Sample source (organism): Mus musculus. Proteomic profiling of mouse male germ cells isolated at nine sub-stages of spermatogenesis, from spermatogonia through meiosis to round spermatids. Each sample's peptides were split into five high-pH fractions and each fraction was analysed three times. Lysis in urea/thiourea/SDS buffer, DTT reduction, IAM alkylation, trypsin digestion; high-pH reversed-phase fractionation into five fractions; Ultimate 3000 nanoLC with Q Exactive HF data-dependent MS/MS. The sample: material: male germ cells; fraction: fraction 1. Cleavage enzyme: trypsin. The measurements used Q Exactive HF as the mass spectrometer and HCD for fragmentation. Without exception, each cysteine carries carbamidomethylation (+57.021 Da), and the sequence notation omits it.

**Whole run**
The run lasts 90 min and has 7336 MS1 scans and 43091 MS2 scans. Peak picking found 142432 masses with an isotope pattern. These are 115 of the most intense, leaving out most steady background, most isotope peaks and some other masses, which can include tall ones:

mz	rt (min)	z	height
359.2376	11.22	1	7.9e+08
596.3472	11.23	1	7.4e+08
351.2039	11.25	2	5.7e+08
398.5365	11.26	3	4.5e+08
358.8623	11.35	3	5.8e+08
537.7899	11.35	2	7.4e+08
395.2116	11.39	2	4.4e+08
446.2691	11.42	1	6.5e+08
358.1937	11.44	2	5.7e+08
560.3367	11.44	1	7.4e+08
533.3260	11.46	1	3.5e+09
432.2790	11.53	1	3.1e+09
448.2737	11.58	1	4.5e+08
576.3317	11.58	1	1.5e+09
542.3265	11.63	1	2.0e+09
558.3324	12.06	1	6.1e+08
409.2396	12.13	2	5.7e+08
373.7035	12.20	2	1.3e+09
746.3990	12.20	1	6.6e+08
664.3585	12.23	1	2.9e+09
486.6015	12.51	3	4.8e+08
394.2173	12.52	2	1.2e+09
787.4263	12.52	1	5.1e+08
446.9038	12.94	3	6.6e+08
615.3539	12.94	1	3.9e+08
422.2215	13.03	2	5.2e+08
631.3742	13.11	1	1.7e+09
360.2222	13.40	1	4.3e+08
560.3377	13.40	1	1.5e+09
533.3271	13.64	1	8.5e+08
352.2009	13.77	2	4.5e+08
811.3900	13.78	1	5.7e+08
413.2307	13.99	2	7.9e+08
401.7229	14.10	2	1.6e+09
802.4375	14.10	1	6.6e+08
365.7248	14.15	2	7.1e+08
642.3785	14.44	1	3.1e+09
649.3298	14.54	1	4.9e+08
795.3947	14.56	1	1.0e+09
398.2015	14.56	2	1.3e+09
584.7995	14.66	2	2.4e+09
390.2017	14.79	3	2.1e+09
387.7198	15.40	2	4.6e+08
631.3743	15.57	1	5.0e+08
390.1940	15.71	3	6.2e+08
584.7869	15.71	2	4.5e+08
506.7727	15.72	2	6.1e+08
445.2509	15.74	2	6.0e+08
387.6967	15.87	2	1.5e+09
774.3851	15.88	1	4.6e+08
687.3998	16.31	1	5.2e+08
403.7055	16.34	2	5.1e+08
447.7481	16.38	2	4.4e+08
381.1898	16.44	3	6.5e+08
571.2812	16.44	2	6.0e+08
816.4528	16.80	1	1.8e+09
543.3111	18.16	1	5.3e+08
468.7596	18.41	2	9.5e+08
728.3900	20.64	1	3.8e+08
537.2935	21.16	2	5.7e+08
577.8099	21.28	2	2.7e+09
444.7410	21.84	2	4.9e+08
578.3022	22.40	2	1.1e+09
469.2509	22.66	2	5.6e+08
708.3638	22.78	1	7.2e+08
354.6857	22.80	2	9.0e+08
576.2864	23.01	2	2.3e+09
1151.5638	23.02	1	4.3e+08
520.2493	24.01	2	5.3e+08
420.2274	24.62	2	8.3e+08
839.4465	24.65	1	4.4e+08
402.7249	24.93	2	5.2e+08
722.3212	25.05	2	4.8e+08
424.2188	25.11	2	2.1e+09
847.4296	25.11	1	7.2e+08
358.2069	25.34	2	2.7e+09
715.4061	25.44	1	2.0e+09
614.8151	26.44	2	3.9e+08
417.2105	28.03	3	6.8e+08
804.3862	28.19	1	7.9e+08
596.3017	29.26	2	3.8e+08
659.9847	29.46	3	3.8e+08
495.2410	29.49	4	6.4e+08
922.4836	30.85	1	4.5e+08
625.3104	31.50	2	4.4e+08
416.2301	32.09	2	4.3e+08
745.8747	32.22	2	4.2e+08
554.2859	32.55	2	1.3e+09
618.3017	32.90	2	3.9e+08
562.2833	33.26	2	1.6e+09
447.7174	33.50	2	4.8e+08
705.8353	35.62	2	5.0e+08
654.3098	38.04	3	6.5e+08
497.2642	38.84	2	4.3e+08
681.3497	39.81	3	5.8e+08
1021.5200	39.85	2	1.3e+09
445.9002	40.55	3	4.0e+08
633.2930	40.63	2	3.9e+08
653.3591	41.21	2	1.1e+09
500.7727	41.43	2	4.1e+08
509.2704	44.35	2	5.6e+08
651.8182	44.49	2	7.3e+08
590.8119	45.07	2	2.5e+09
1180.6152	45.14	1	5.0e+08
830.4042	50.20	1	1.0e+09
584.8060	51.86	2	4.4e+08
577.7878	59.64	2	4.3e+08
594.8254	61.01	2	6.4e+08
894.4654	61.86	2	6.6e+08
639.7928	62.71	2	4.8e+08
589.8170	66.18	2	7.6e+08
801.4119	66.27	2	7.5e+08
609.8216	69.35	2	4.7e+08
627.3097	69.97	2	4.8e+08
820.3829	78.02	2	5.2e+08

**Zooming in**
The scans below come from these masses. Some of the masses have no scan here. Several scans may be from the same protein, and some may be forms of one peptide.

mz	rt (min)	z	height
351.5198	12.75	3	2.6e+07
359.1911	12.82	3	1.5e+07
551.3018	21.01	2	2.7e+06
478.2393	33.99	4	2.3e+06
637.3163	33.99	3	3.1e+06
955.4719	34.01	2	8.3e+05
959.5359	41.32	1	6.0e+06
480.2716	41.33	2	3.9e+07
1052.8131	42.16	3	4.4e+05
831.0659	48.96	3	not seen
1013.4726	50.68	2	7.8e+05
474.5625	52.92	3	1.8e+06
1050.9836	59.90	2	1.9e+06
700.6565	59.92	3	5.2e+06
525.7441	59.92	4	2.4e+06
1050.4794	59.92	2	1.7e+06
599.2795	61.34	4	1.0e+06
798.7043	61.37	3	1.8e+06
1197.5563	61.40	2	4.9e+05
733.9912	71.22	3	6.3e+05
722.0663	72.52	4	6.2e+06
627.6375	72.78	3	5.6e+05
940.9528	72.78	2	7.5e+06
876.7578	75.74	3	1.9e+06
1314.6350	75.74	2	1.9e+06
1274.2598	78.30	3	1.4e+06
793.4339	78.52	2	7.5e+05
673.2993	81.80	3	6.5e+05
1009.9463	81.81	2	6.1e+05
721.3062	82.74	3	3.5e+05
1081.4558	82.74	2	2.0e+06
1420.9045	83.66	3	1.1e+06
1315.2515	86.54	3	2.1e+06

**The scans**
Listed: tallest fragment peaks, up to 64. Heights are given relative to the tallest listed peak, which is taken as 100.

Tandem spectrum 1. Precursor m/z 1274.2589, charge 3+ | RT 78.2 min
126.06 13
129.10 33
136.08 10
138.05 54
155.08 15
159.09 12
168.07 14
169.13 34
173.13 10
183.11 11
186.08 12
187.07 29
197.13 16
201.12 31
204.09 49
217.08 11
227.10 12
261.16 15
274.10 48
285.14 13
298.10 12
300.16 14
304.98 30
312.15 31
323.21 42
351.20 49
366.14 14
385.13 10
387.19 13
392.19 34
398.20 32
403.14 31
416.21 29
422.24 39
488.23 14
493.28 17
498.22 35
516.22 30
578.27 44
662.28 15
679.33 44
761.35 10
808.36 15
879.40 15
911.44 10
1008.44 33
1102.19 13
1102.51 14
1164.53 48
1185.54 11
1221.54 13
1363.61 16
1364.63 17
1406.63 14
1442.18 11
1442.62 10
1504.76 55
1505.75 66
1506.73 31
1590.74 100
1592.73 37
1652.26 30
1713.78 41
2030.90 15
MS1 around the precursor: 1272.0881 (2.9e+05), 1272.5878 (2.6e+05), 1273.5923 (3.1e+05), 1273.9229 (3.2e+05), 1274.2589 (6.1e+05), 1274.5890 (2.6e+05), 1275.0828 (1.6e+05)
What each peak is:
- y2 +NK, 261.16
- y3 +M, 392.19
- y4 +W, 578.27
- y5 +T, 679.33
- y6 +E, 808.36
- y7 +A, 879.40
- y8 +E, 1008.44
- y10 +GV, 1164.53
- y12 +SL, 1364.63
- y14 +PE, 1590.74
- y18, 2030.90
- y31(2+), 1652.26
- b2 +LS, 201.12
- b4 +EG, 387.19
- b5 +E, 516.22
- y1-H2O, 129.10
- y5-NH3, 662.28
- b2-H2O, 183.11
- b3-H2O, 312.15
- b5-H2O, 498.22
- a2, 173.13
- a5, 488.23
- int(VEA), 300.16
- int(PGPV), 351.20
- int(SEGE), 403.14
- int(PGPVA), 422.24
- int(PGPVAA), 493.28
- imm. W, 159.09
Rank 1: LSEGEPGPVAAGEQLSEHPVEDPESLGVEAETWMNK at M+2 [high]
Protein: Unconventional myosin-IXb (Myo9b, Q9QY06)

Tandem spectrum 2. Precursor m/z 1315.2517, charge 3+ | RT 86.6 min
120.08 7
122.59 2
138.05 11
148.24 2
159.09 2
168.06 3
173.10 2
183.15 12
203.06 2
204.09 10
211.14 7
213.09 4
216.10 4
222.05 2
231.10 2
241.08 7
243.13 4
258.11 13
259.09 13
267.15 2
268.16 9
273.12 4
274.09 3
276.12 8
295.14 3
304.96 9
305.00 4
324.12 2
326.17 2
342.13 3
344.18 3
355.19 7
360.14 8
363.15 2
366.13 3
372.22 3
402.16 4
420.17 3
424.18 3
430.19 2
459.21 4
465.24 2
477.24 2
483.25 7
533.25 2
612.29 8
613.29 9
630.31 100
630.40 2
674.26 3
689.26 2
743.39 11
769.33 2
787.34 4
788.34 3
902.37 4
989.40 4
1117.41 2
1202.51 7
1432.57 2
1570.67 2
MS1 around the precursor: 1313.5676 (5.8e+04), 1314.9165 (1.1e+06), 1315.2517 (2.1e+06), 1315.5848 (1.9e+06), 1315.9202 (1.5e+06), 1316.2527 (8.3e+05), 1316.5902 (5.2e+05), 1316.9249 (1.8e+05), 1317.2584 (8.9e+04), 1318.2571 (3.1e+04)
What each peak is:
- y2 +QE, 276.12
- y3 +S, 363.15
- y4 +G, 420.17
- y5 +L, 533.25
- y6 +P, 630.31
- y7 +I, 743.39
- b5, 430.19
- b7 +DE, 674.26
- b8 +L, 787.34
- b9 +D, 902.37
- b10 +S, 989.40
- b12 +NV, 1202.51
- b14 +DD, 1432.57
- y2-H2O, 258.11
- y2-NH3, 259.09
- y4-H2O, 402.16
- y6-H2O, 612.29
- y6-NH3, 613.29
- b8-H2O, 769.33
- int(IP-CO), 183.15
- int(DS), 203.06
- int(IP), 211.14
- int(ET-H2O), 213.09
- int(SQ), 216.10
- int(ET), 231.10
- int(EL), 243.13
- int(FF-CO), 267.15
- int(PLG), 268.16
- int(GSQ), 273.12
- int(FF), 295.14
- int(EET-H2O), 342.13
- int(ETI), 344.18
- int(PLGS), 355.19
- int(EET), 360.14
- int(EFF), 424.18
- int(TDEL), 459.21
- int(PLGSQ), 483.25
- imm. F, 120.08
- imm. W, 159.09
Rank 1: GGVDTDELDSNVDDWEEETIEFFVTEEVIPLGSQE at M+1 [high]
Protein: Eukaryotic translation initiation factor 3 subunit B (Eif3b, Q8JZQ9)

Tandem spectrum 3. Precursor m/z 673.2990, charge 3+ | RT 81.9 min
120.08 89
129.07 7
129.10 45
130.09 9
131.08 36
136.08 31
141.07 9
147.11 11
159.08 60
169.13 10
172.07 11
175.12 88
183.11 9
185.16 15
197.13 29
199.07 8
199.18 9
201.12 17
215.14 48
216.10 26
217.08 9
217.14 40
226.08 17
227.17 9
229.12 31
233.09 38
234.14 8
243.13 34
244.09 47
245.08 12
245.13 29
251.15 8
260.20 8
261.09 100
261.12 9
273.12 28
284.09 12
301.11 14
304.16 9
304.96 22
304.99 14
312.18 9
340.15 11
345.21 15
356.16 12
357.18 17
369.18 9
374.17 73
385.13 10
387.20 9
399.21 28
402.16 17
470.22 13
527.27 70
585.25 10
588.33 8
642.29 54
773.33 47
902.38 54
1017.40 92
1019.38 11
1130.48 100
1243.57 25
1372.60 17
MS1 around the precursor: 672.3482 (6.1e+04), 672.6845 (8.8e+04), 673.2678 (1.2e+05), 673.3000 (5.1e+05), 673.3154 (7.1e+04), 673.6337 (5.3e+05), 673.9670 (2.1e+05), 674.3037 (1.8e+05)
What each peak is:
- y1 +R, 175.12
- y2 +H, 312.18
- y3 +S, 399.21
- y4 +Q, 527.27
- y5 +D, 642.29
- y6 +M, 773.33
- y7 +E, 902.38
- y8 +D, 1017.40
- y9 +L, 1130.48
- y10 +I, 1243.57
- y11 +E, 1372.60
- b2 +TG, 159.08
- b3 +N, 273.12
- b4 +E, 402.16
- b2-H2O, 141.07
- b4-NH3, 385.13
- a2, 131.08
- int(GN), 172.07
- int(IL-CO), 199.18
- int(LD-CO), 201.12
- int(EL-CO), 215.14
- int(QS), 216.10
- int(DE-CO), 217.08
- int(LM-CO), 217.14
- int(NE-H2O), 226.08
- int(IL), 227.17
- int(LD), 229.12
- int(ME-CO), 233.09
- int(EL), 243.13
- int(NE), 244.09
- int(DE), 245.08
- int(LM), 245.13
- int(ME), 261.09
- int(GNE), 301.11
- int(ELM-H2O), 356.16
- int(NEL), 357.18
- int(ELM), 374.17
Rank 1: TGNELMEILDEMDQSHR [very high]
Protein: Zinc finger TRAF-type-containing protein 1 (Zftraf1, P0DW87)

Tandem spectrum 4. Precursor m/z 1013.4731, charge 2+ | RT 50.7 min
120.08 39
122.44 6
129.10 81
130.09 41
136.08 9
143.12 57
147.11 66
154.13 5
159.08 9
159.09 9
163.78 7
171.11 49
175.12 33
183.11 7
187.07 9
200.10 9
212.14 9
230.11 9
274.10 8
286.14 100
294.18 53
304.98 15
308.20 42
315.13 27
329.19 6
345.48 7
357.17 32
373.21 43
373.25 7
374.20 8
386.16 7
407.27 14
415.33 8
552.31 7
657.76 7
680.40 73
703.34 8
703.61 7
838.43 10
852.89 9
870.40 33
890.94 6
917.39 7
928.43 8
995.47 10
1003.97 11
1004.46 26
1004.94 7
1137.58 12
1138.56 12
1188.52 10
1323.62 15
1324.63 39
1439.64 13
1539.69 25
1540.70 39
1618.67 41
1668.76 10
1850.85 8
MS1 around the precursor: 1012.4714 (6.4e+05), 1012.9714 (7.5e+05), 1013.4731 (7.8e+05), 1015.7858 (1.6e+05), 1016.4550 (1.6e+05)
What each peak is:
- y1 +K, 147.11
- y2 +F, 294.18
- y3 +L, 407.27
- y10, 1137.58
- y12 +GE, 1323.62
- y14 +TD, 1539.69
- y15 +Q(+0.98), 1668.76
- y16(2+) +A, 870.40
- b2 +AV, 171.11
- b3 +D, 286.14
- b4 +A, 357.17
- b12, 1188.52
- b16, 1618.67
- y1-H2O, 129.10
- y1-NH3, 130.09
- a2, 143.12
- precursor-H2O(2+), 1003.97
- precursor-NH3(2+), 1004.46
- int(DA-CO), 159.08
- int(DA), 187.07
- imm. F, 120.08
- y12 iso1, 1324.63
- y14 iso1, 1540.70
Rank 1: AVDAQ(+0.98)TDGEGSRPSMDLFK at M+1 [moderate]; alternatively AVDAQTDGEGSRPSMDLFK at M+2 [very low]
Protein: G patch domain-containing protein 1 (Gpatch1, Q9DBM1)

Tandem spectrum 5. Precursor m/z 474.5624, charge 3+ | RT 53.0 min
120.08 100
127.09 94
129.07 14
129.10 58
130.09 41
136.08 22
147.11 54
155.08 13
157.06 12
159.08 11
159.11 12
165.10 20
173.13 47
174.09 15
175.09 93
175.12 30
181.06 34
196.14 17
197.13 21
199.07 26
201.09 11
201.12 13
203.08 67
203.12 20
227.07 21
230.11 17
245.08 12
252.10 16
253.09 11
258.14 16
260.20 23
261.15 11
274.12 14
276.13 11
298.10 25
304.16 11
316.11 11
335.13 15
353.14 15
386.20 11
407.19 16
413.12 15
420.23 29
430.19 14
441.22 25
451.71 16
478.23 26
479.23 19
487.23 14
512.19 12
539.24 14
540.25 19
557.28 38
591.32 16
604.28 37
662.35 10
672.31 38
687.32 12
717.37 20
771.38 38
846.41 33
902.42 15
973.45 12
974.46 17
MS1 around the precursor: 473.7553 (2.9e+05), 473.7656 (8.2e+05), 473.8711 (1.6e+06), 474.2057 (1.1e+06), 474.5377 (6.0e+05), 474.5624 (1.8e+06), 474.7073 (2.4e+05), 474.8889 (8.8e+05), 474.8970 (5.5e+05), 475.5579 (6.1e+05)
What each peak is:
- y1 +R, 175.12
- y2 +E, 304.16
- y3 +H, 441.22
- y4 +Y, 604.28
- y5 +I, 717.37
- y6 +E, 846.41
- y7-NH3(2+), 479.23
- a2, 174.09
- imm. F, 120.08
- imm. Y, 136.08
Rank 1: NSVFQEIYHER [very high]
Protein: Serine/threonine-protein kinase 31 (Stk31, Q99MW1)
Probably co-isolated: EDAMAMVDHCLK [z=3] - y1 147.11, b2 245.08, y2 260.20, b3 316.11, y3 420.23, y4 557.28, y5 672.31, y6 771.38, y7 902.42, y8 973.45

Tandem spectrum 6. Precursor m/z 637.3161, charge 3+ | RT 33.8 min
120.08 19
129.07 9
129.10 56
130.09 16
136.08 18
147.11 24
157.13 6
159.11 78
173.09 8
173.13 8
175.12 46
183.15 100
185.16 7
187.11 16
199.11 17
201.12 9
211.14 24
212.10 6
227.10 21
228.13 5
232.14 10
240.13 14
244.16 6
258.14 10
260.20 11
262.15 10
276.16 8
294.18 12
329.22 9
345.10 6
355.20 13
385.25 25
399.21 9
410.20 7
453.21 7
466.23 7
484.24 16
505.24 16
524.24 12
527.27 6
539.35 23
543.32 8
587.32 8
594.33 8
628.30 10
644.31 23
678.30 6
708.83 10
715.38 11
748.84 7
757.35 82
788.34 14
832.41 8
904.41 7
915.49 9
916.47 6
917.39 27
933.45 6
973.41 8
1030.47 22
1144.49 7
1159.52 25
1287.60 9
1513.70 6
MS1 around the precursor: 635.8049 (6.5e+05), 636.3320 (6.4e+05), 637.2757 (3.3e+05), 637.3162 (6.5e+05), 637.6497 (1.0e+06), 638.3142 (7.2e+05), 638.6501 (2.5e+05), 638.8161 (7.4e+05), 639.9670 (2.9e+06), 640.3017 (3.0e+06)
What each peak is:
- y1 +R, 175.12
- y2 +S, 262.15
- y3 +H, 399.21
- y4 +Q, 527.27
- y6 +CT, 788.34
- y7 +E, 917.39
- y8 +I, 1030.47
- y9 +E, 1159.52
- y10 +K, 1287.60
- y10(2+), 644.31
- y11(2+) +E, 708.83
- y12 +P, 1513.70
- y12(2+), 757.35
- b2 +SV, 187.11
- y12-NH3(2+), 748.84
- a2, 159.11
- int(PEK), 355.20
- int(PEKE), 484.24
Rank 1: SVPIPEKEIECTQHSR [very high]
Protein: Serine/threonine-protein kinase 31 (Stk31, Q99MW1)

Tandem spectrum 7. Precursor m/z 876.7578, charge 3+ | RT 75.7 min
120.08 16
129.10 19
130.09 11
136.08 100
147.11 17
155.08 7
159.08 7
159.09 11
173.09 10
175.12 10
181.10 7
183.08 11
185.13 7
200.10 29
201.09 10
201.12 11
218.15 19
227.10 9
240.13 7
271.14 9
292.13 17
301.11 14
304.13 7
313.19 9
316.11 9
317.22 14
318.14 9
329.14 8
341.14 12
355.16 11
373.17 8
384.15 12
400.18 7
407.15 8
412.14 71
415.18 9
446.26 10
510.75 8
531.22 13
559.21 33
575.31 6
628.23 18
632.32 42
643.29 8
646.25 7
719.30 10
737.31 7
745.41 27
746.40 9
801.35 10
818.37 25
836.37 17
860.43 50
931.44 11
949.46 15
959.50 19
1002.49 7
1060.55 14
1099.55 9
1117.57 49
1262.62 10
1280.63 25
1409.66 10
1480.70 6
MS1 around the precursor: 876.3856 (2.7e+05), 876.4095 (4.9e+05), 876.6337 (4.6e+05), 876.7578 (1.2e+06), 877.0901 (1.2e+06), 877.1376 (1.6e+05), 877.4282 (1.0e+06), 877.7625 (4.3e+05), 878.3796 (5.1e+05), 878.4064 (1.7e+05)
What each peak is:
- y1 +K, 147.11
- y2 +A, 218.15
- y3 +V, 317.22
- y4 +E, 446.26
- y5 +E, 575.31
- y6 +G, 632.32
- y7 +I, 745.41
- y8 +D, 860.43
- y9 +V, 959.50
- y10 +T, 1060.55
- y11 +G, 1117.57
- y12 +Y, 1280.63
- y13 +E, 1409.66
- y14 +A, 1480.70
- b2 +AT, 173.09
- b7, 737.31
- b8 +V, 836.37
- b9 +I, 949.46
- y1-H2O, 129.10
- y1-NH3, 130.09
- y2-NH3, 201.12
- y11-H2O, 1099.55
- y12-H2O, 1262.62
- b2-H2O, 155.08
- b3-H2O, 318.14
- b7-H2O, 719.30
- b8-H2O, 818.37
- b9-H2O, 931.44
- b10-H2O, 1002.49
- int(GT), 159.08
- int(AE-H2O), 183.08
- int(IA), 185.13
- int(AQ), 200.10
- int(AE), 201.09
- int(AQA), 271.14
- int(YQ), 292.13
- int(QDG), 301.11
- int(IAQ), 313.19
- int(GEE), 316.11
- int(QAE), 329.14
- int(DGTV), 373.17
- int(AQAE), 400.18
- int(YQD), 407.15
- int(DIGE), 415.18
- imm. Y, 136.08
Rank 1: ATYQDGTVIAQAEYGTVDIGEEVAK [very high]
Protein: Serine/threonine-protein kinase 31 (Stk31, Q99MW1)

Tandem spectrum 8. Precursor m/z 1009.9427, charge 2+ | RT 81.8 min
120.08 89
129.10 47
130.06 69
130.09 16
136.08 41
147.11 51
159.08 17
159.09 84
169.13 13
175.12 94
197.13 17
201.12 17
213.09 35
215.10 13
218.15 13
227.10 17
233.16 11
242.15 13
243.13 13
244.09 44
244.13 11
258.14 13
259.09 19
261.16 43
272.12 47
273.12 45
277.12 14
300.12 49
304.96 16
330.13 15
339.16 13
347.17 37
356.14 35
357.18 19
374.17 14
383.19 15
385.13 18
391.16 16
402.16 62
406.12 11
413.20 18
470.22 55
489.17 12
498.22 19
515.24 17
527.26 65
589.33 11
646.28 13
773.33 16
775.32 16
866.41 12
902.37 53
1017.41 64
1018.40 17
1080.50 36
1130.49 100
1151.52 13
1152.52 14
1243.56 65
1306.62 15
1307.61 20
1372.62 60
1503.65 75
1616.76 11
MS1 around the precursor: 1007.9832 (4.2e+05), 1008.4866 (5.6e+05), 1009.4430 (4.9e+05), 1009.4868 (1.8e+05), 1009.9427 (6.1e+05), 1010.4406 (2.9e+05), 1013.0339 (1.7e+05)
What each peak is:
- y1 +R, 175.12
- y4 +QSH, 527.26
- y6 +MD, 773.33
- y7 +E, 902.37
- y8 +D, 1017.41
- y9 +L, 1130.49
- y10 +I, 1243.56
- y11 +E, 1372.62
- y12 +M, 1503.65
- y13 +L, 1616.76
- b2 +TG, 159.08
- b3 +N, 273.12
- b4 +E, 402.16
- b5 +L, 515.24
- b6 +M, 646.28
- b7 +E, 775.32
- b4-NH3, 385.13
- b5-NH3, 498.22
- int(EL), 243.13
- int(NE), 244.09
- int(NEL-H2O), 339.16
- int(NEL), 357.18
- int(ELM), 374.17
Rank 1: TGNELMEILDEMDQSHR at M+1 [high]
Protein: Zinc finger TRAF-type-containing protein 1 (Zftraf1, P0DW87)

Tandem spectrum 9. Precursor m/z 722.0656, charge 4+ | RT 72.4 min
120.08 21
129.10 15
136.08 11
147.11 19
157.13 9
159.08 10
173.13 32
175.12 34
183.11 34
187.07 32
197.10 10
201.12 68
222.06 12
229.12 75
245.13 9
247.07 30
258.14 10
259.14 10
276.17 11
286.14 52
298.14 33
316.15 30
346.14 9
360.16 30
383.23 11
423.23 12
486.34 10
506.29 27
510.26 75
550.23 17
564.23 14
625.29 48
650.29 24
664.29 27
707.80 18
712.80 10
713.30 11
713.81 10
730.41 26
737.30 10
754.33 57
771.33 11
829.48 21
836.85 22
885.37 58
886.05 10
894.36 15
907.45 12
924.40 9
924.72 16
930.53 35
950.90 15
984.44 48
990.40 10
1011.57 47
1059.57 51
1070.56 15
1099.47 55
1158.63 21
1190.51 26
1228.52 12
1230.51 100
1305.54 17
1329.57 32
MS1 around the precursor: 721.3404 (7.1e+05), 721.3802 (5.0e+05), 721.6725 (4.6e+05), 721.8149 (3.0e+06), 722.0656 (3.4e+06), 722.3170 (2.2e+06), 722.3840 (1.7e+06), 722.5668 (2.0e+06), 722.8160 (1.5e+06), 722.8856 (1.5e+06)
What each peak is: none made
Rank 1: no reliable match

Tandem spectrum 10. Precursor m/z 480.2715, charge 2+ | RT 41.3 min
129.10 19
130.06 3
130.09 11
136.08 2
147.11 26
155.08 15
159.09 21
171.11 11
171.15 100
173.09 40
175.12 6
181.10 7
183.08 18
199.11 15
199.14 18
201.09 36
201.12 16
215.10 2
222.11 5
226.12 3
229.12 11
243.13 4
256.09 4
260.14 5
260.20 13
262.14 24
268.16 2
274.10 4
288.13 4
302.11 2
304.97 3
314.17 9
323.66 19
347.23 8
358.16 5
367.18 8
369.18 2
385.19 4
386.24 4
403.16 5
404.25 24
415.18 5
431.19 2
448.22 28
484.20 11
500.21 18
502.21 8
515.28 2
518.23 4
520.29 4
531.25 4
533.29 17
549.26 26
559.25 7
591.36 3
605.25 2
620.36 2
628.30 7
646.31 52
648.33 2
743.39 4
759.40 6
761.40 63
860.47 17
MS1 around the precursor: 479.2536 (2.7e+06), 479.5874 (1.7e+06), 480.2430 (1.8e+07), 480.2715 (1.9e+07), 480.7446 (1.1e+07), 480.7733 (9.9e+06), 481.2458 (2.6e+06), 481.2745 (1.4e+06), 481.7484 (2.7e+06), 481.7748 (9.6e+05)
What each peak is:
- y1 +K, 147.11
- y2 +L, 260.20
- y3 +S, 347.23
- y4 +G, 404.25
- y5 +E, 533.29
- y7 +DL, 761.40
- y8 +V, 860.47
- b2 +VV, 199.14
- b3 +D, 314.17
- y1-H2O, 129.10
- y1-NH3, 130.09
- y4-H2O, 386.24
- y5-H2O, 515.28
- y7-H2O, 743.39
- a2, 171.15
- int(EGS-H2O), 256.09
- int(EGS), 274.10
- int(DLE), 358.16
- int(DLEG), 415.18
Rank 1: VVDLEGSLK [very high]
Protein: Leucine-rich repeat-containing protein 47 (Lrrc47, Q505F5)

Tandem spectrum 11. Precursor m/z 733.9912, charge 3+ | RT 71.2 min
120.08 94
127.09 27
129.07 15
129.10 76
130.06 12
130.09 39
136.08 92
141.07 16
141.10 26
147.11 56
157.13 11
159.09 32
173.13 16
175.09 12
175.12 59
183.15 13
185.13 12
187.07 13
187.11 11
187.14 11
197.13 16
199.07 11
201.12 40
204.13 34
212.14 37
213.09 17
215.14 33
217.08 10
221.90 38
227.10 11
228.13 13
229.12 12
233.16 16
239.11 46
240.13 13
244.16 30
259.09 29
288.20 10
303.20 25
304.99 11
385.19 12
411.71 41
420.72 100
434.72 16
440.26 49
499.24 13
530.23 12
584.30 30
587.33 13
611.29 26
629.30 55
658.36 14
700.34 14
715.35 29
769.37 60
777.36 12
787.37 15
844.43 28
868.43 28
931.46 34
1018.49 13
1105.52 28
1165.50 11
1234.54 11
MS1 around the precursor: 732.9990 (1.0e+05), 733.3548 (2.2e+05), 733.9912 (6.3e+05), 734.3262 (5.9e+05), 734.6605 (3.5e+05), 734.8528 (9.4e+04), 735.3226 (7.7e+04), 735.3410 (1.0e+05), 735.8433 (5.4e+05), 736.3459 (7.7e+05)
What each peak is: none made
Rank 1: none found

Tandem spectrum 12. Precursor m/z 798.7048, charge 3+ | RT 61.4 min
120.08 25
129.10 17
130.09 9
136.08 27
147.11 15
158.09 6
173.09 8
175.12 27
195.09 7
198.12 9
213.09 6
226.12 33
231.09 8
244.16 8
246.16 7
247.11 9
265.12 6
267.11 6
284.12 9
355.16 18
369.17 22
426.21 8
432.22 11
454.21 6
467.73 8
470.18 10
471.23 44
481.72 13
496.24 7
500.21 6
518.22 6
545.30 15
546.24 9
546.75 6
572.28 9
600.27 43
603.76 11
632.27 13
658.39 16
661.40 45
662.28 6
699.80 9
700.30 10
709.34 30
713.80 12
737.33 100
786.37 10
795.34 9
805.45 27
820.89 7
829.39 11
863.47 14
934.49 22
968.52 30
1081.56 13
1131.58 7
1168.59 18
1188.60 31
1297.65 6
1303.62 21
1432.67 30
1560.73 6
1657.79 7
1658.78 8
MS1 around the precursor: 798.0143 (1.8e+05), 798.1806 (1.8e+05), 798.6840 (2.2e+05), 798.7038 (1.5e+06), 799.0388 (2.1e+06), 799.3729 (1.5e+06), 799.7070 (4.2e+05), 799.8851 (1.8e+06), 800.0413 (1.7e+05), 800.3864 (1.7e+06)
What each peak is:
- y1 +R, 175.12
- y3 +QE, 432.22
- y4 +L, 545.30
- y5 +L, 658.39
- y6 +F, 805.45
- y7 +Y, 968.52
- y8 +Y, 1131.58
- y9 +G, 1188.60
- y10 +D, 1303.62
- y11 +E, 1432.67
- y12 +Q, 1560.73
- y13 +P, 1657.79
- y13(2+), 829.39
- b4, 471.23
- b5 +E, 600.27
- b6 +H, 737.33
- b6(2+), 369.17
- b8(2+) +PQ, 481.72
- b9(2+) +E, 546.24
- b10(2+) +D, 603.76
- b11(2+) +G, 632.27
- b12(2+) +Y, 713.80
- b13(2+) +Y, 795.34
- y1-NH3, 158.09
- y13-NH3(2+), 820.89
- b4-NH3, 454.21
- a5, 572.28
- a6, 709.34
- int(PQ-CO), 198.12
- int(PQ), 226.12
- int(EH), 267.11
- int(PQED), 470.18
- imm. F, 120.08
- imm. Y, 136.08
Rank 1: RAQDEHPQEDGYYFLLQER [very high]
Protein: Unconventional myosin-IXb (Myo9b, Q9QY06)

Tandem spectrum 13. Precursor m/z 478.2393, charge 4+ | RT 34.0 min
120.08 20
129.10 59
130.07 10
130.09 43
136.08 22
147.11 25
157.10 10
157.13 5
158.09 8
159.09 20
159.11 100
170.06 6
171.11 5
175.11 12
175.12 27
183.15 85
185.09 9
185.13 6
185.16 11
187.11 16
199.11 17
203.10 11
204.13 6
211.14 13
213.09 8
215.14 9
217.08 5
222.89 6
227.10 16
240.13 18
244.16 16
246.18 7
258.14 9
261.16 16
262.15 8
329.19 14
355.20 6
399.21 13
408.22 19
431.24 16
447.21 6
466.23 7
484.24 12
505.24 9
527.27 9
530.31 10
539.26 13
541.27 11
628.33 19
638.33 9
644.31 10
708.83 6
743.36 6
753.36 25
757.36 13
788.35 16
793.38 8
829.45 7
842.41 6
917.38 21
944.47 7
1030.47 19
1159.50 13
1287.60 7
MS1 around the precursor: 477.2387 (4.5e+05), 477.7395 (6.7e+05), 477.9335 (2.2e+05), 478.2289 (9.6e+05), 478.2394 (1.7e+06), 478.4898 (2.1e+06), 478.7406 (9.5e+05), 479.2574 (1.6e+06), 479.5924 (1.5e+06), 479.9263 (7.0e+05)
Same neutral mass as scan 6, at another charge and at about the same time. The peaks in common include scan 6's y6, y7, y8, y9, y10, y10(2+), y11(2+) and y12(2+).
What each peak is:
- y1 +R, 175.12
- y2 +S, 262.15
- y3 +H, 399.21
- y4 +Q, 527.27
- y6 +CT, 788.35
- y7 +E, 917.38
- y8 +I, 1030.47
- y9 +E, 1159.50
- y10 +K, 1287.60
- y10(2+), 644.31
- y11(2+) +E, 708.83
- y12(2+) +P, 757.36
- y12(3+), 505.24
- b2 +SV, 187.11
- y1-NH3, 158.09
- a2, 159.11
- int(PEK), 355.20
- int(PEKE), 484.24
Rank 1: SVPIPEKEIECTQHSR [very high]
Protein: Serine/threonine-protein kinase 31 (Stk31, Q99MW1)
Probably co-isolated: TTDVMFGGK [z=2] - y1 147.11, b2 203.10, y2 204.13, y3 261.16, y4 408.22, y5 539.26, y6 638.33, y7 753.36

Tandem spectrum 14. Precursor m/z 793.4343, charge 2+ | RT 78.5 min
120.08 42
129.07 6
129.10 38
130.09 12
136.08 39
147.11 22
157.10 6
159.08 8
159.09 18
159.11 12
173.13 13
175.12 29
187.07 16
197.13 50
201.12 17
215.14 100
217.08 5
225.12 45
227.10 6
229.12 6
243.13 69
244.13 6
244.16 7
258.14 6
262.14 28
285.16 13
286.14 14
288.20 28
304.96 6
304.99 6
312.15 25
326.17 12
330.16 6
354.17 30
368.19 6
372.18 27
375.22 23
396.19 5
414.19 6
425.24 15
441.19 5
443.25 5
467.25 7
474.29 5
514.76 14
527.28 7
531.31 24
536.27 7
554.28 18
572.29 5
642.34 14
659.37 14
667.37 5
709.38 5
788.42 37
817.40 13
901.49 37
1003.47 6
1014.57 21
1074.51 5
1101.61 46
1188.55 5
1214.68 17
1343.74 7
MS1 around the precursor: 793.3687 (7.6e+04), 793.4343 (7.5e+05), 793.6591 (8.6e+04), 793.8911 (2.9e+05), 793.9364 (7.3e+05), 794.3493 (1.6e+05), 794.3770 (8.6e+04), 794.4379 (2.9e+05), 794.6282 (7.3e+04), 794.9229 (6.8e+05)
What each peak is:
- y1 +K, 147.11
- y2 +D, 262.14
- y3 +I, 375.22
- y4 +V, 474.29
- y5 +G, 531.31
- y6 +Q, 659.37
- y7 +E, 788.42
- y8 +I, 901.49
- y9 +L, 1014.57
- y10 +S, 1101.61
- y11 +L, 1214.68
- y12 +E, 1343.74
- b2 +EL, 243.13
- b3 +E, 372.18
- b5 +LS, 572.29
- y1-H2O, 129.10
- y1-NH3, 130.09
- y2-H2O, 244.13
- y6-NH3, 642.34
- b2-H2O, 225.12
- b3-H2O, 354.17
- b4-H2O, 467.25
- b5-H2O, 554.28
- a2, 215.14
- int(GV), 157.10
- int(LS-CO), 173.13
- int(LS), 201.12
- int(ID), 229.12
- int(QGV), 285.16
- int(ELS-H2O), 312.15
- int(ELS), 330.16
- int(EQGV), 414.19
- int(LELS), 443.25
Rank 1: ELELSLIEQGVIDK [very high]
Protein: Serine/threonine-protein kinase 31 (Stk31, Q99MW1)

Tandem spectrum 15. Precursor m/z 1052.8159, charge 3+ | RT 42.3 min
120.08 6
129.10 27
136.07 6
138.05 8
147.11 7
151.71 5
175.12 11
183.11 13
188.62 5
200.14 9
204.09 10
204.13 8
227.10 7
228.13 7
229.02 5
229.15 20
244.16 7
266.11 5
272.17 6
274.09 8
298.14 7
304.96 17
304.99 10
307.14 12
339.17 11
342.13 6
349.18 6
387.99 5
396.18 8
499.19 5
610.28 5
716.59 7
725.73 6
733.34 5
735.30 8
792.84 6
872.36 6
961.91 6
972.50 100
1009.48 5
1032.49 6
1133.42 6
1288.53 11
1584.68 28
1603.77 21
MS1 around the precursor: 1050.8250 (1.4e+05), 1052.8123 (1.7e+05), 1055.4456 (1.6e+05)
What each peak is:
- y1 +K, 147.11
- y2 +C, 307.14
- y7, 735.30
- y8 +H, 872.36
- y12, 1288.53
- y15 +PAQ, 1584.68
- y15(2+), 792.84
- b2 +QV, 228.13
- y1-H2O, 129.10
- b3-NH3, 339.17
- b4-NH3, 396.18
- a2, 200.14
- int(PEA), 298.14
Rank 1: QVQGPPPGPEASPEAQPAQGVMEHAGQGDCK at M+2 [low]
Protein: Biotin--protein ligase (Hlcs, Q920N2), if the peptide is right

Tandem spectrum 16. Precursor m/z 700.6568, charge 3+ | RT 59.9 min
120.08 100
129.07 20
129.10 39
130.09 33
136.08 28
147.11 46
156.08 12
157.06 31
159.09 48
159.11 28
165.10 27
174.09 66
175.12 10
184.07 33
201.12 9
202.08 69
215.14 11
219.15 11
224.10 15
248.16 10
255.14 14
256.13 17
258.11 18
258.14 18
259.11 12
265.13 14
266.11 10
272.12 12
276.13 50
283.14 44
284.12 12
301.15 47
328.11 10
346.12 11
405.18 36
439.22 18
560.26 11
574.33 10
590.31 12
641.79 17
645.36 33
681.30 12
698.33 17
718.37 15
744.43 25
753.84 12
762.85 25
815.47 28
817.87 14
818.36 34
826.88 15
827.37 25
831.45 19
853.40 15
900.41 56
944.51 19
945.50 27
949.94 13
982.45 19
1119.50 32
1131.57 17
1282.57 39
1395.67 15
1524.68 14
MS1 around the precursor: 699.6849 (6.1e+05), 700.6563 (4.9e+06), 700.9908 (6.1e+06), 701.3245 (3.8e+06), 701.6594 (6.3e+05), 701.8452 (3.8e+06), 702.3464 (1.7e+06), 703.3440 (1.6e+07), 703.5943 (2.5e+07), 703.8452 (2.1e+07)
Relative to scan 5, this peptide measures about 678.28 Da heavier. Moved by the same mass: that scan's y1 to 853.40 (y6 here), y2 to 982.45 (y7 here), y3 to 1119.50 (y8 here), y4 to 1282.57 (y9 here), y5 to 1395.67 (y10 here).
What each peak is:
- y1 +K, 147.11
- y3 +YE, 439.22
- y6 +REE, 853.40
- y7 +E, 982.45
- y8 +H, 1119.50
- y8(2+), 560.26
- y9 +Y, 1282.57
- y9(2+), 641.79
- y10 +I, 1395.67
- y10(2+), 698.33
- y11 +E, 1524.68
- y11(2+), 762.85
- y12(2+) +Q, 826.88
- y13(2+) +F, 900.41
- y14(2+) +V, 949.94
- b2 +NS, 202.08
- b3 +V, 301.15
- y1-H2O, 129.10
- y1-NH3, 130.09
- y2-H2O, 258.14
- y11-H2O(2+), 753.84
- y12-H2O(2+), 817.87
- y12-NH3(2+), 818.36
- b2-H2O, 184.07
- b3-H2O, 283.14
- b3-NH3, 284.12
- a2, 174.09
- int(FQE), 405.18
- imm. F, 120.08
- imm. Y, 136.08
Rank 1: NSVFQEIYHEREEYEK [very high]
Protein: Serine/threonine-protein kinase 31 (Stk31, Q99MW1)

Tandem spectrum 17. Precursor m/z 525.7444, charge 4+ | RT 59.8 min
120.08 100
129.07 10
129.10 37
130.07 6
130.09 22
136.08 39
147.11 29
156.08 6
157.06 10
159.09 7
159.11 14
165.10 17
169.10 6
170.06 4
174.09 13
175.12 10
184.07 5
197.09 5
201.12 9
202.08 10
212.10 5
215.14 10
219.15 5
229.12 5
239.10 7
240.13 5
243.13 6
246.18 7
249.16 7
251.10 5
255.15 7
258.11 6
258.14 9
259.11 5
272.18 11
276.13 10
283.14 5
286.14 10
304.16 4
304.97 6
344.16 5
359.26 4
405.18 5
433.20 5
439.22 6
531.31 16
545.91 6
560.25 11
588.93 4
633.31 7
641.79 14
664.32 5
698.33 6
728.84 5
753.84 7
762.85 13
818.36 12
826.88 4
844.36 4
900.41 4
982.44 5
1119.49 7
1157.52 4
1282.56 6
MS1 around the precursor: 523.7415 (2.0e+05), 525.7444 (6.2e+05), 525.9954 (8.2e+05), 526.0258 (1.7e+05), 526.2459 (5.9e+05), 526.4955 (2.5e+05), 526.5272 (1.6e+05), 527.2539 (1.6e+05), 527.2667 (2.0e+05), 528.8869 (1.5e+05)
The same neutral mass as scan 16, at another charge and at about the same time. The peaks in common include that scan's y8, y8(2+), y9, y9(2+), y10(2+), y11(2+), y12(2+) and y13(2+).
What each peak is:
- y1 +K, 147.11
- y3 +YE, 439.22
- y7, 982.44
- y8 +H, 1119.49
- y8(2+), 560.25
- y9 +Y, 1282.56
- y9(2+), 641.79
- y10(2+) +I, 698.33
- y11(2+) +E, 762.85
- y12(2+) +Q, 826.88
- y13(2+) +F, 900.41
- b2 +NS, 202.08
- y1-H2O, 129.10
- y1-NH3, 130.09
- y2-H2O, 258.14
- y11-H2O(2+), 753.84
- y12-NH3(2+), 818.36
- b2-H2O, 184.07
- b3-H2O, 283.14
- a2, 174.09
- int(EI-CO), 215.14
- int(EI), 243.13
- int(QE), 258.11
- int(FQE), 405.18
- imm. F, 120.08
- imm. Y, 136.08
Rank 1: NSVFQEIYHEREEYEK [very high]
Protein: Serine/threonine-protein kinase 31 (Stk31, Q99MW1)

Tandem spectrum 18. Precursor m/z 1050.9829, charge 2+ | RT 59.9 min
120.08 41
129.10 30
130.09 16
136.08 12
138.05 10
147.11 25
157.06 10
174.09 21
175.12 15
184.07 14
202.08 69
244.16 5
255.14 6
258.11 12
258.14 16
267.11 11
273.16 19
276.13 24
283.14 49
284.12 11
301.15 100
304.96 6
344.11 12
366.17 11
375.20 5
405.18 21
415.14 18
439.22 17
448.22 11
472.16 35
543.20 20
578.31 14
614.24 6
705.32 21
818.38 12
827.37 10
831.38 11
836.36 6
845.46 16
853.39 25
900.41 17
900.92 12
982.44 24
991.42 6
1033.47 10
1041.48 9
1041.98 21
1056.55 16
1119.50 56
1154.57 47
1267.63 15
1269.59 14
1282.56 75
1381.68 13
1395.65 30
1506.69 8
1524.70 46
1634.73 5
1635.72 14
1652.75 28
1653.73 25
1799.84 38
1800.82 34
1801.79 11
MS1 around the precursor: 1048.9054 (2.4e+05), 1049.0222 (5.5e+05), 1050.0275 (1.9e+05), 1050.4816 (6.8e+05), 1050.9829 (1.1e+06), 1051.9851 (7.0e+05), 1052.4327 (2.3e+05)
What each peak is:
- y1 +K, 147.11
- y3 +YE, 439.22
- y6 +REE, 853.39
- y7 +E, 982.44
- y8 +H, 1119.50
- y9 +Y, 1282.56
- y10 +I, 1395.65
- y11 +E, 1524.70
- y12 +Q, 1652.75
- y13 +F, 1799.84
- y13(2+), 900.41
- b2 +NS, 202.08
- b3 +V, 301.15
- b4 +F, 448.22
- b6 +QE, 705.32
- b13(2+), 831.38
- y1-H2O, 129.10
- y1-NH3, 130.09
- y2-H2O, 258.14
- y11-H2O, 1506.69
- y12-H2O, 1634.73
- y12-NH3, 1635.72
- b2-H2O, 184.07
- b3-H2O, 283.14
- b3-NH3, 284.12
- a2, 174.09
- a3, 273.16
- precursor-H2O(2+), 1041.48
- precursor-NH3(2+), 1041.98
- int(QE), 258.11
- int(HE), 267.11
- int(VFQ), 375.20
- int(FQE), 405.18
- imm. F, 120.08
- imm. Y, 136.08
Rank 1: NSVFQEIYHEREEYEK at M+1 [very high]
Protein: Serine/threonine-protein kinase 31 (Stk31, Q99MW1)

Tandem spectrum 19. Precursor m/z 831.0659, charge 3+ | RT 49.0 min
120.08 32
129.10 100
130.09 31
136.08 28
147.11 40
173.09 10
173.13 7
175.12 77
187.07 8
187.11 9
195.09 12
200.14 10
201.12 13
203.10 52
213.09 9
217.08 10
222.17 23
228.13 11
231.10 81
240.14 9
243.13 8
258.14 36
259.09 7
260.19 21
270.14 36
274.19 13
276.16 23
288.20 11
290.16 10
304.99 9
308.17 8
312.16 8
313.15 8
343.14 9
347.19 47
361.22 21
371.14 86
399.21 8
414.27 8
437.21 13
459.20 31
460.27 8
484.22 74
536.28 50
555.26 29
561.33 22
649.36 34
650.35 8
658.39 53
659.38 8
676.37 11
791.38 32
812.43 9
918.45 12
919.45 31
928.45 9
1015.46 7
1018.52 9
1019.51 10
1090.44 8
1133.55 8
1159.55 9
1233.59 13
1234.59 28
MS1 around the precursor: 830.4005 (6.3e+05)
What each peak is: none made
Rank 1: no peptide assigned

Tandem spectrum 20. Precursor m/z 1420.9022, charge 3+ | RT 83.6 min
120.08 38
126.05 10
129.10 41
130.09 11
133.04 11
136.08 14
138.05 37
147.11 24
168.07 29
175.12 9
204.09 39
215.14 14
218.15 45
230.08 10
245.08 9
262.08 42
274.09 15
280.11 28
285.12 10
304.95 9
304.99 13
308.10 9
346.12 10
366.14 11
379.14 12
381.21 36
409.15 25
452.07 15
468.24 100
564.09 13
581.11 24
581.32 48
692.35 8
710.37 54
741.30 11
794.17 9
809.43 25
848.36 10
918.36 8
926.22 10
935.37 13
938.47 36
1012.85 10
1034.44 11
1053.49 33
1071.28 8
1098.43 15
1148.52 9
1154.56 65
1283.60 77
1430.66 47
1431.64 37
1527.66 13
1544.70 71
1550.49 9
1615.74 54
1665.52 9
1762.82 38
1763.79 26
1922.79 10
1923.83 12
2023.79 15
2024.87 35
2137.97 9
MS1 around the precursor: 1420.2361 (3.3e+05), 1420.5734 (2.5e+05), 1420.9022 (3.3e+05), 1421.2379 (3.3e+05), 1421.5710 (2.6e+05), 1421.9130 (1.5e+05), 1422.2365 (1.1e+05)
What each peak is: none made
Rank 1: not identified

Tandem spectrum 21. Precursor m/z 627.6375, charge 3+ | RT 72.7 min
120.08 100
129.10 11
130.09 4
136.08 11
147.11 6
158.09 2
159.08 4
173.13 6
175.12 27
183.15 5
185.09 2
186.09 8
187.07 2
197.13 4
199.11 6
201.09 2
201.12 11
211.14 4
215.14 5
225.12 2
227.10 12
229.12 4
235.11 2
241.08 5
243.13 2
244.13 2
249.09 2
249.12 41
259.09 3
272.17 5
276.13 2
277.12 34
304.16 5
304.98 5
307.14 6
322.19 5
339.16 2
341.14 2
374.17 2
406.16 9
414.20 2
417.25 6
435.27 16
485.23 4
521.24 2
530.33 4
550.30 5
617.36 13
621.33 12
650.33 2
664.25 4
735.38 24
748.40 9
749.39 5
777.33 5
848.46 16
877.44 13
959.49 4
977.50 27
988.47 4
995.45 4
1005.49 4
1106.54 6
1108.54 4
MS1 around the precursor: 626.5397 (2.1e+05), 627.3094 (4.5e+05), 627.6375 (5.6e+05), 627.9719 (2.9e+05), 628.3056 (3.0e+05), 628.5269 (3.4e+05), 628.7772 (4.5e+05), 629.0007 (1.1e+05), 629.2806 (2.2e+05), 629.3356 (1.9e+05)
What each peak is:
- y1 +R, 175.12
- y2 +E, 304.16
- y3 +L, 417.25
- y4 +L, 530.33
- y5 +S, 617.36
- y6 +M, 748.40
- y7 +E, 877.44
- b2 +LS, 201.12
- y1-NH3, 158.09
- y8-NH3, 988.47
- b5-H2O, 485.23
- a2, 173.13
- int(PEF), 374.17
- imm. F, 120.08
Rank 1: LSNTSPEFQEMSLLER [very high]
Protein: Phosphatidylinositol-3-phosphatase SAC1 (Sacm1l, Q9EP69)
Probably co-isolated: FEELNADLFR [z=2] - b2 277.12, y2 322.19, b3 406.16, y3 435.27, y4 550.30, y5 621.33, y6 735.38, y7 848.46, y8 977.50, y9 1106.54

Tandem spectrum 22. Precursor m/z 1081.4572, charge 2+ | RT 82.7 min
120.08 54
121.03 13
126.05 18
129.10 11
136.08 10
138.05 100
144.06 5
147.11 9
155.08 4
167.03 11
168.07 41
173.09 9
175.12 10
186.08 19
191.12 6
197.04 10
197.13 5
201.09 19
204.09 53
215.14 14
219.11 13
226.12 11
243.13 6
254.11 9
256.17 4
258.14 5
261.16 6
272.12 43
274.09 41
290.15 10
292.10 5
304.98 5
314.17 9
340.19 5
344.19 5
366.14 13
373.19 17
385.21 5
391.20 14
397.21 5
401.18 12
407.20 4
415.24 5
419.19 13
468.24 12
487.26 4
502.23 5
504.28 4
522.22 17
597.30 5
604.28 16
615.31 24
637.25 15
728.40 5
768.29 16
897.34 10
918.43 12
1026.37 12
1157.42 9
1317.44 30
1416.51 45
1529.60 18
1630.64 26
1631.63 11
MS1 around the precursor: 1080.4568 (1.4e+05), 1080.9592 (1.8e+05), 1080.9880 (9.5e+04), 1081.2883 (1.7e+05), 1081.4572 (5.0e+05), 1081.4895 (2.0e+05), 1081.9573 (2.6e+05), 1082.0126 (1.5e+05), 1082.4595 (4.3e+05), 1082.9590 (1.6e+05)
What each peak is:
- y1 +K, 147.11
- y3 +ME, 407.20
- y4 +D, 522.22
- y5 +D, 637.25
- y6 +M, 768.29
- y7 +E, 897.34
- y8 +E, 1026.37
- y9 +M, 1157.42
- y10 +C, 1317.44
- y11 +V, 1416.51
- y12 +I, 1529.60
- y13 +T, 1630.64
- b2 +EA, 201.09
- b3 +A, 272.12
- b4 +F, 419.19
- y1-H2O, 129.10
- y2-H2O, 258.14
- b3-H2O, 254.11
- b4-H2O, 401.18
- b6-H2O, 615.31
- b7-H2O, 728.40
- a2, 173.09
- a4, 391.20
- int(AF-CO), 191.12
- int(LT-H2O), 197.13
- int(LT), 215.14
- int(AF), 219.11
- int(FL), 261.16
- int(AAF), 290.15
- imm. F, 120.08
Rank 1: EAAFLTIVCMEEMDDMEK [very high]
Protein: Gamma-interferon-inducible lysosomal thiol reductase (Ifi30, Q9ESY9)

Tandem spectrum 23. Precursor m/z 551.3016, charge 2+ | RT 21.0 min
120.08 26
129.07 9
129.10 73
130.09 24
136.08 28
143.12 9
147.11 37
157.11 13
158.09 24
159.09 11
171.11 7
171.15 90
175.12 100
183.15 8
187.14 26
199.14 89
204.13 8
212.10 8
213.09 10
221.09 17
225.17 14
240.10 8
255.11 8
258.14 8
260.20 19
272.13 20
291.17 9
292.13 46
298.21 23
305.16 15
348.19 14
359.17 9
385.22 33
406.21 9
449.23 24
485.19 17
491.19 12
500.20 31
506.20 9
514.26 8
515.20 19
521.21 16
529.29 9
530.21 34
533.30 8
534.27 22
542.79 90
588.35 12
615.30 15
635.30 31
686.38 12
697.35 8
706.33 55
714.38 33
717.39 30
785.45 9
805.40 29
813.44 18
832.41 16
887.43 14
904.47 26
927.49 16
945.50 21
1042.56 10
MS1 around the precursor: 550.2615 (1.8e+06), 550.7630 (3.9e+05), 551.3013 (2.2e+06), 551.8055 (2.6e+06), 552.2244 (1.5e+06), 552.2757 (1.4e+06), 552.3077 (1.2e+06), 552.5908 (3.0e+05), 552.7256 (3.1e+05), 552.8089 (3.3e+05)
What each peak is:
- y1 +R, 175.12
- y5, 588.35
- y6 +E, 717.39
- y7 +D, 832.41
- y8 +L, 945.50
- b3 +RLD, 385.22
- b4 +E, 514.26
- b5 +T, 615.30
- b6 +V, 714.38
- b7 +V, 813.44
- b8 +N, 927.49
- y1-H2O, 157.11
- y1-NH3, 158.09
- y2-NH3, 272.13
- b6-NH3, 697.35
- a6, 686.38
- a7, 785.45
- precursor-NH3(2+), 542.79
Rank 1: RLDETVVNR [very high]
Protein: DNA mismatch repair protein Mlh1 (Mlh1, Q9JK91)

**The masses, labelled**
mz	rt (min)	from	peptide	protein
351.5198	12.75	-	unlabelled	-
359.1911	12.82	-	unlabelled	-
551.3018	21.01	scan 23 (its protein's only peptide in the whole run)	RLDETVVNR	Mlh1 (rests on one peptide)
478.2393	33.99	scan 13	SVPIPEKEIECTQHSR	Stk31
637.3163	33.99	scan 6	SVPIPEKEIECTQHSR	Stk31
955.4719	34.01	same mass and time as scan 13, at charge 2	SVPIPEKEIECTQHSR	Stk31
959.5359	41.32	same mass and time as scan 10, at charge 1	VVDLEGSLK	Lrrc47
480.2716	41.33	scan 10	VVDLEGSLK	Lrrc47
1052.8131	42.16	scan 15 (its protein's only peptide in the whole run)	QVQGPPPGPEASPEAQPAQGVMEHAGQGDCK at M+2 (uncertain)	Hlcs, if the peptide is right (rests on one peptide)
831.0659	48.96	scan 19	unlabelled	-
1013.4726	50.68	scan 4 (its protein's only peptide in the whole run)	AVDAQ(+0.98)TDGEGSRPSMDLFK at M+1 (uncertain)	Gpatch1 (rests on one peptide)
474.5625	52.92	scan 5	NSVFQEIYHER	Stk31
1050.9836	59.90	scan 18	NSVFQEIYHEREEYEK at M+1	Stk31
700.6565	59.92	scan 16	NSVFQEIYHEREEYEK	Stk31
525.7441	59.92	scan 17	NSVFQEIYHEREEYEK	Stk31
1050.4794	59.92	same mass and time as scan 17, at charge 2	NSVFQEIYHEREEYEK	Stk31
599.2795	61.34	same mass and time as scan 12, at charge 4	RAQDEHPQEDGYYFLLQER	Myo9b
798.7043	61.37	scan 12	RAQDEHPQEDGYYFLLQER	Myo9b
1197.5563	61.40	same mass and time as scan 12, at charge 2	RAQDEHPQEDGYYFLLQER	Myo9b
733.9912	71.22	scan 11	unlabelled	-
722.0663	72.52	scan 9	unlabelled	-
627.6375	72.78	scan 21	LSNTSPEFQEMSLLER	Sacm1l
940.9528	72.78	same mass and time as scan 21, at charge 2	LSNTSPEFQEMSLLER	Sacm1l
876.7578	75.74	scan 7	ATYQDGTVIAQAEYGTVDIGEEVAK	Stk31
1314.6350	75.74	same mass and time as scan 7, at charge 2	ATYQDGTVIAQAEYGTVDIGEEVAK	Stk31
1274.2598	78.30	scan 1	LSEGEPGPVAAGEQLSEHPVEDPESLGVEAETWMNK at M+2	Myo9b
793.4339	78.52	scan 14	ELELSLIEQGVIDK	Stk31
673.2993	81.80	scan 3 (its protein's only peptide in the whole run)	TGNELMEILDEMDQSHR	Zftraf1 (rests on one peptide)
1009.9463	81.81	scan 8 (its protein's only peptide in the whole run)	TGNELMEILDEMDQSHR at M+1	Zftraf1 (rests on one peptide)
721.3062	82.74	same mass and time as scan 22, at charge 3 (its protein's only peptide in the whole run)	EAAFLTIVCMEEMDDMEK	Ifi30 (rests on one peptide)
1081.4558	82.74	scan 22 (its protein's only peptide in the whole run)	EAAFLTIVCMEEMDDMEK	Ifi30 (rests on one peptide)
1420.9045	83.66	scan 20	unlabelled	-
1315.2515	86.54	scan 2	GGVDTDELDSNVDDWEEETIEFFVTEEVIPLGSQE at M+1	Eif3b

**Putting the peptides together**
- Scans 1 and 12: 2 peptides of Unconventional myosin-IXb (Myo9b, Q9QY06). These scans cover residues 94-112 and 1065-1100 of its 2114 residues.
- Scans 5, 6, 7, 13, 14, 16, 17 and 18: 5 peptides of Serine/threonine-protein kinase 31 (Stk31, Q99MW1). These scans cover residues 181-205, 566-579, 677-692 and 980-995 of its 1018 residues.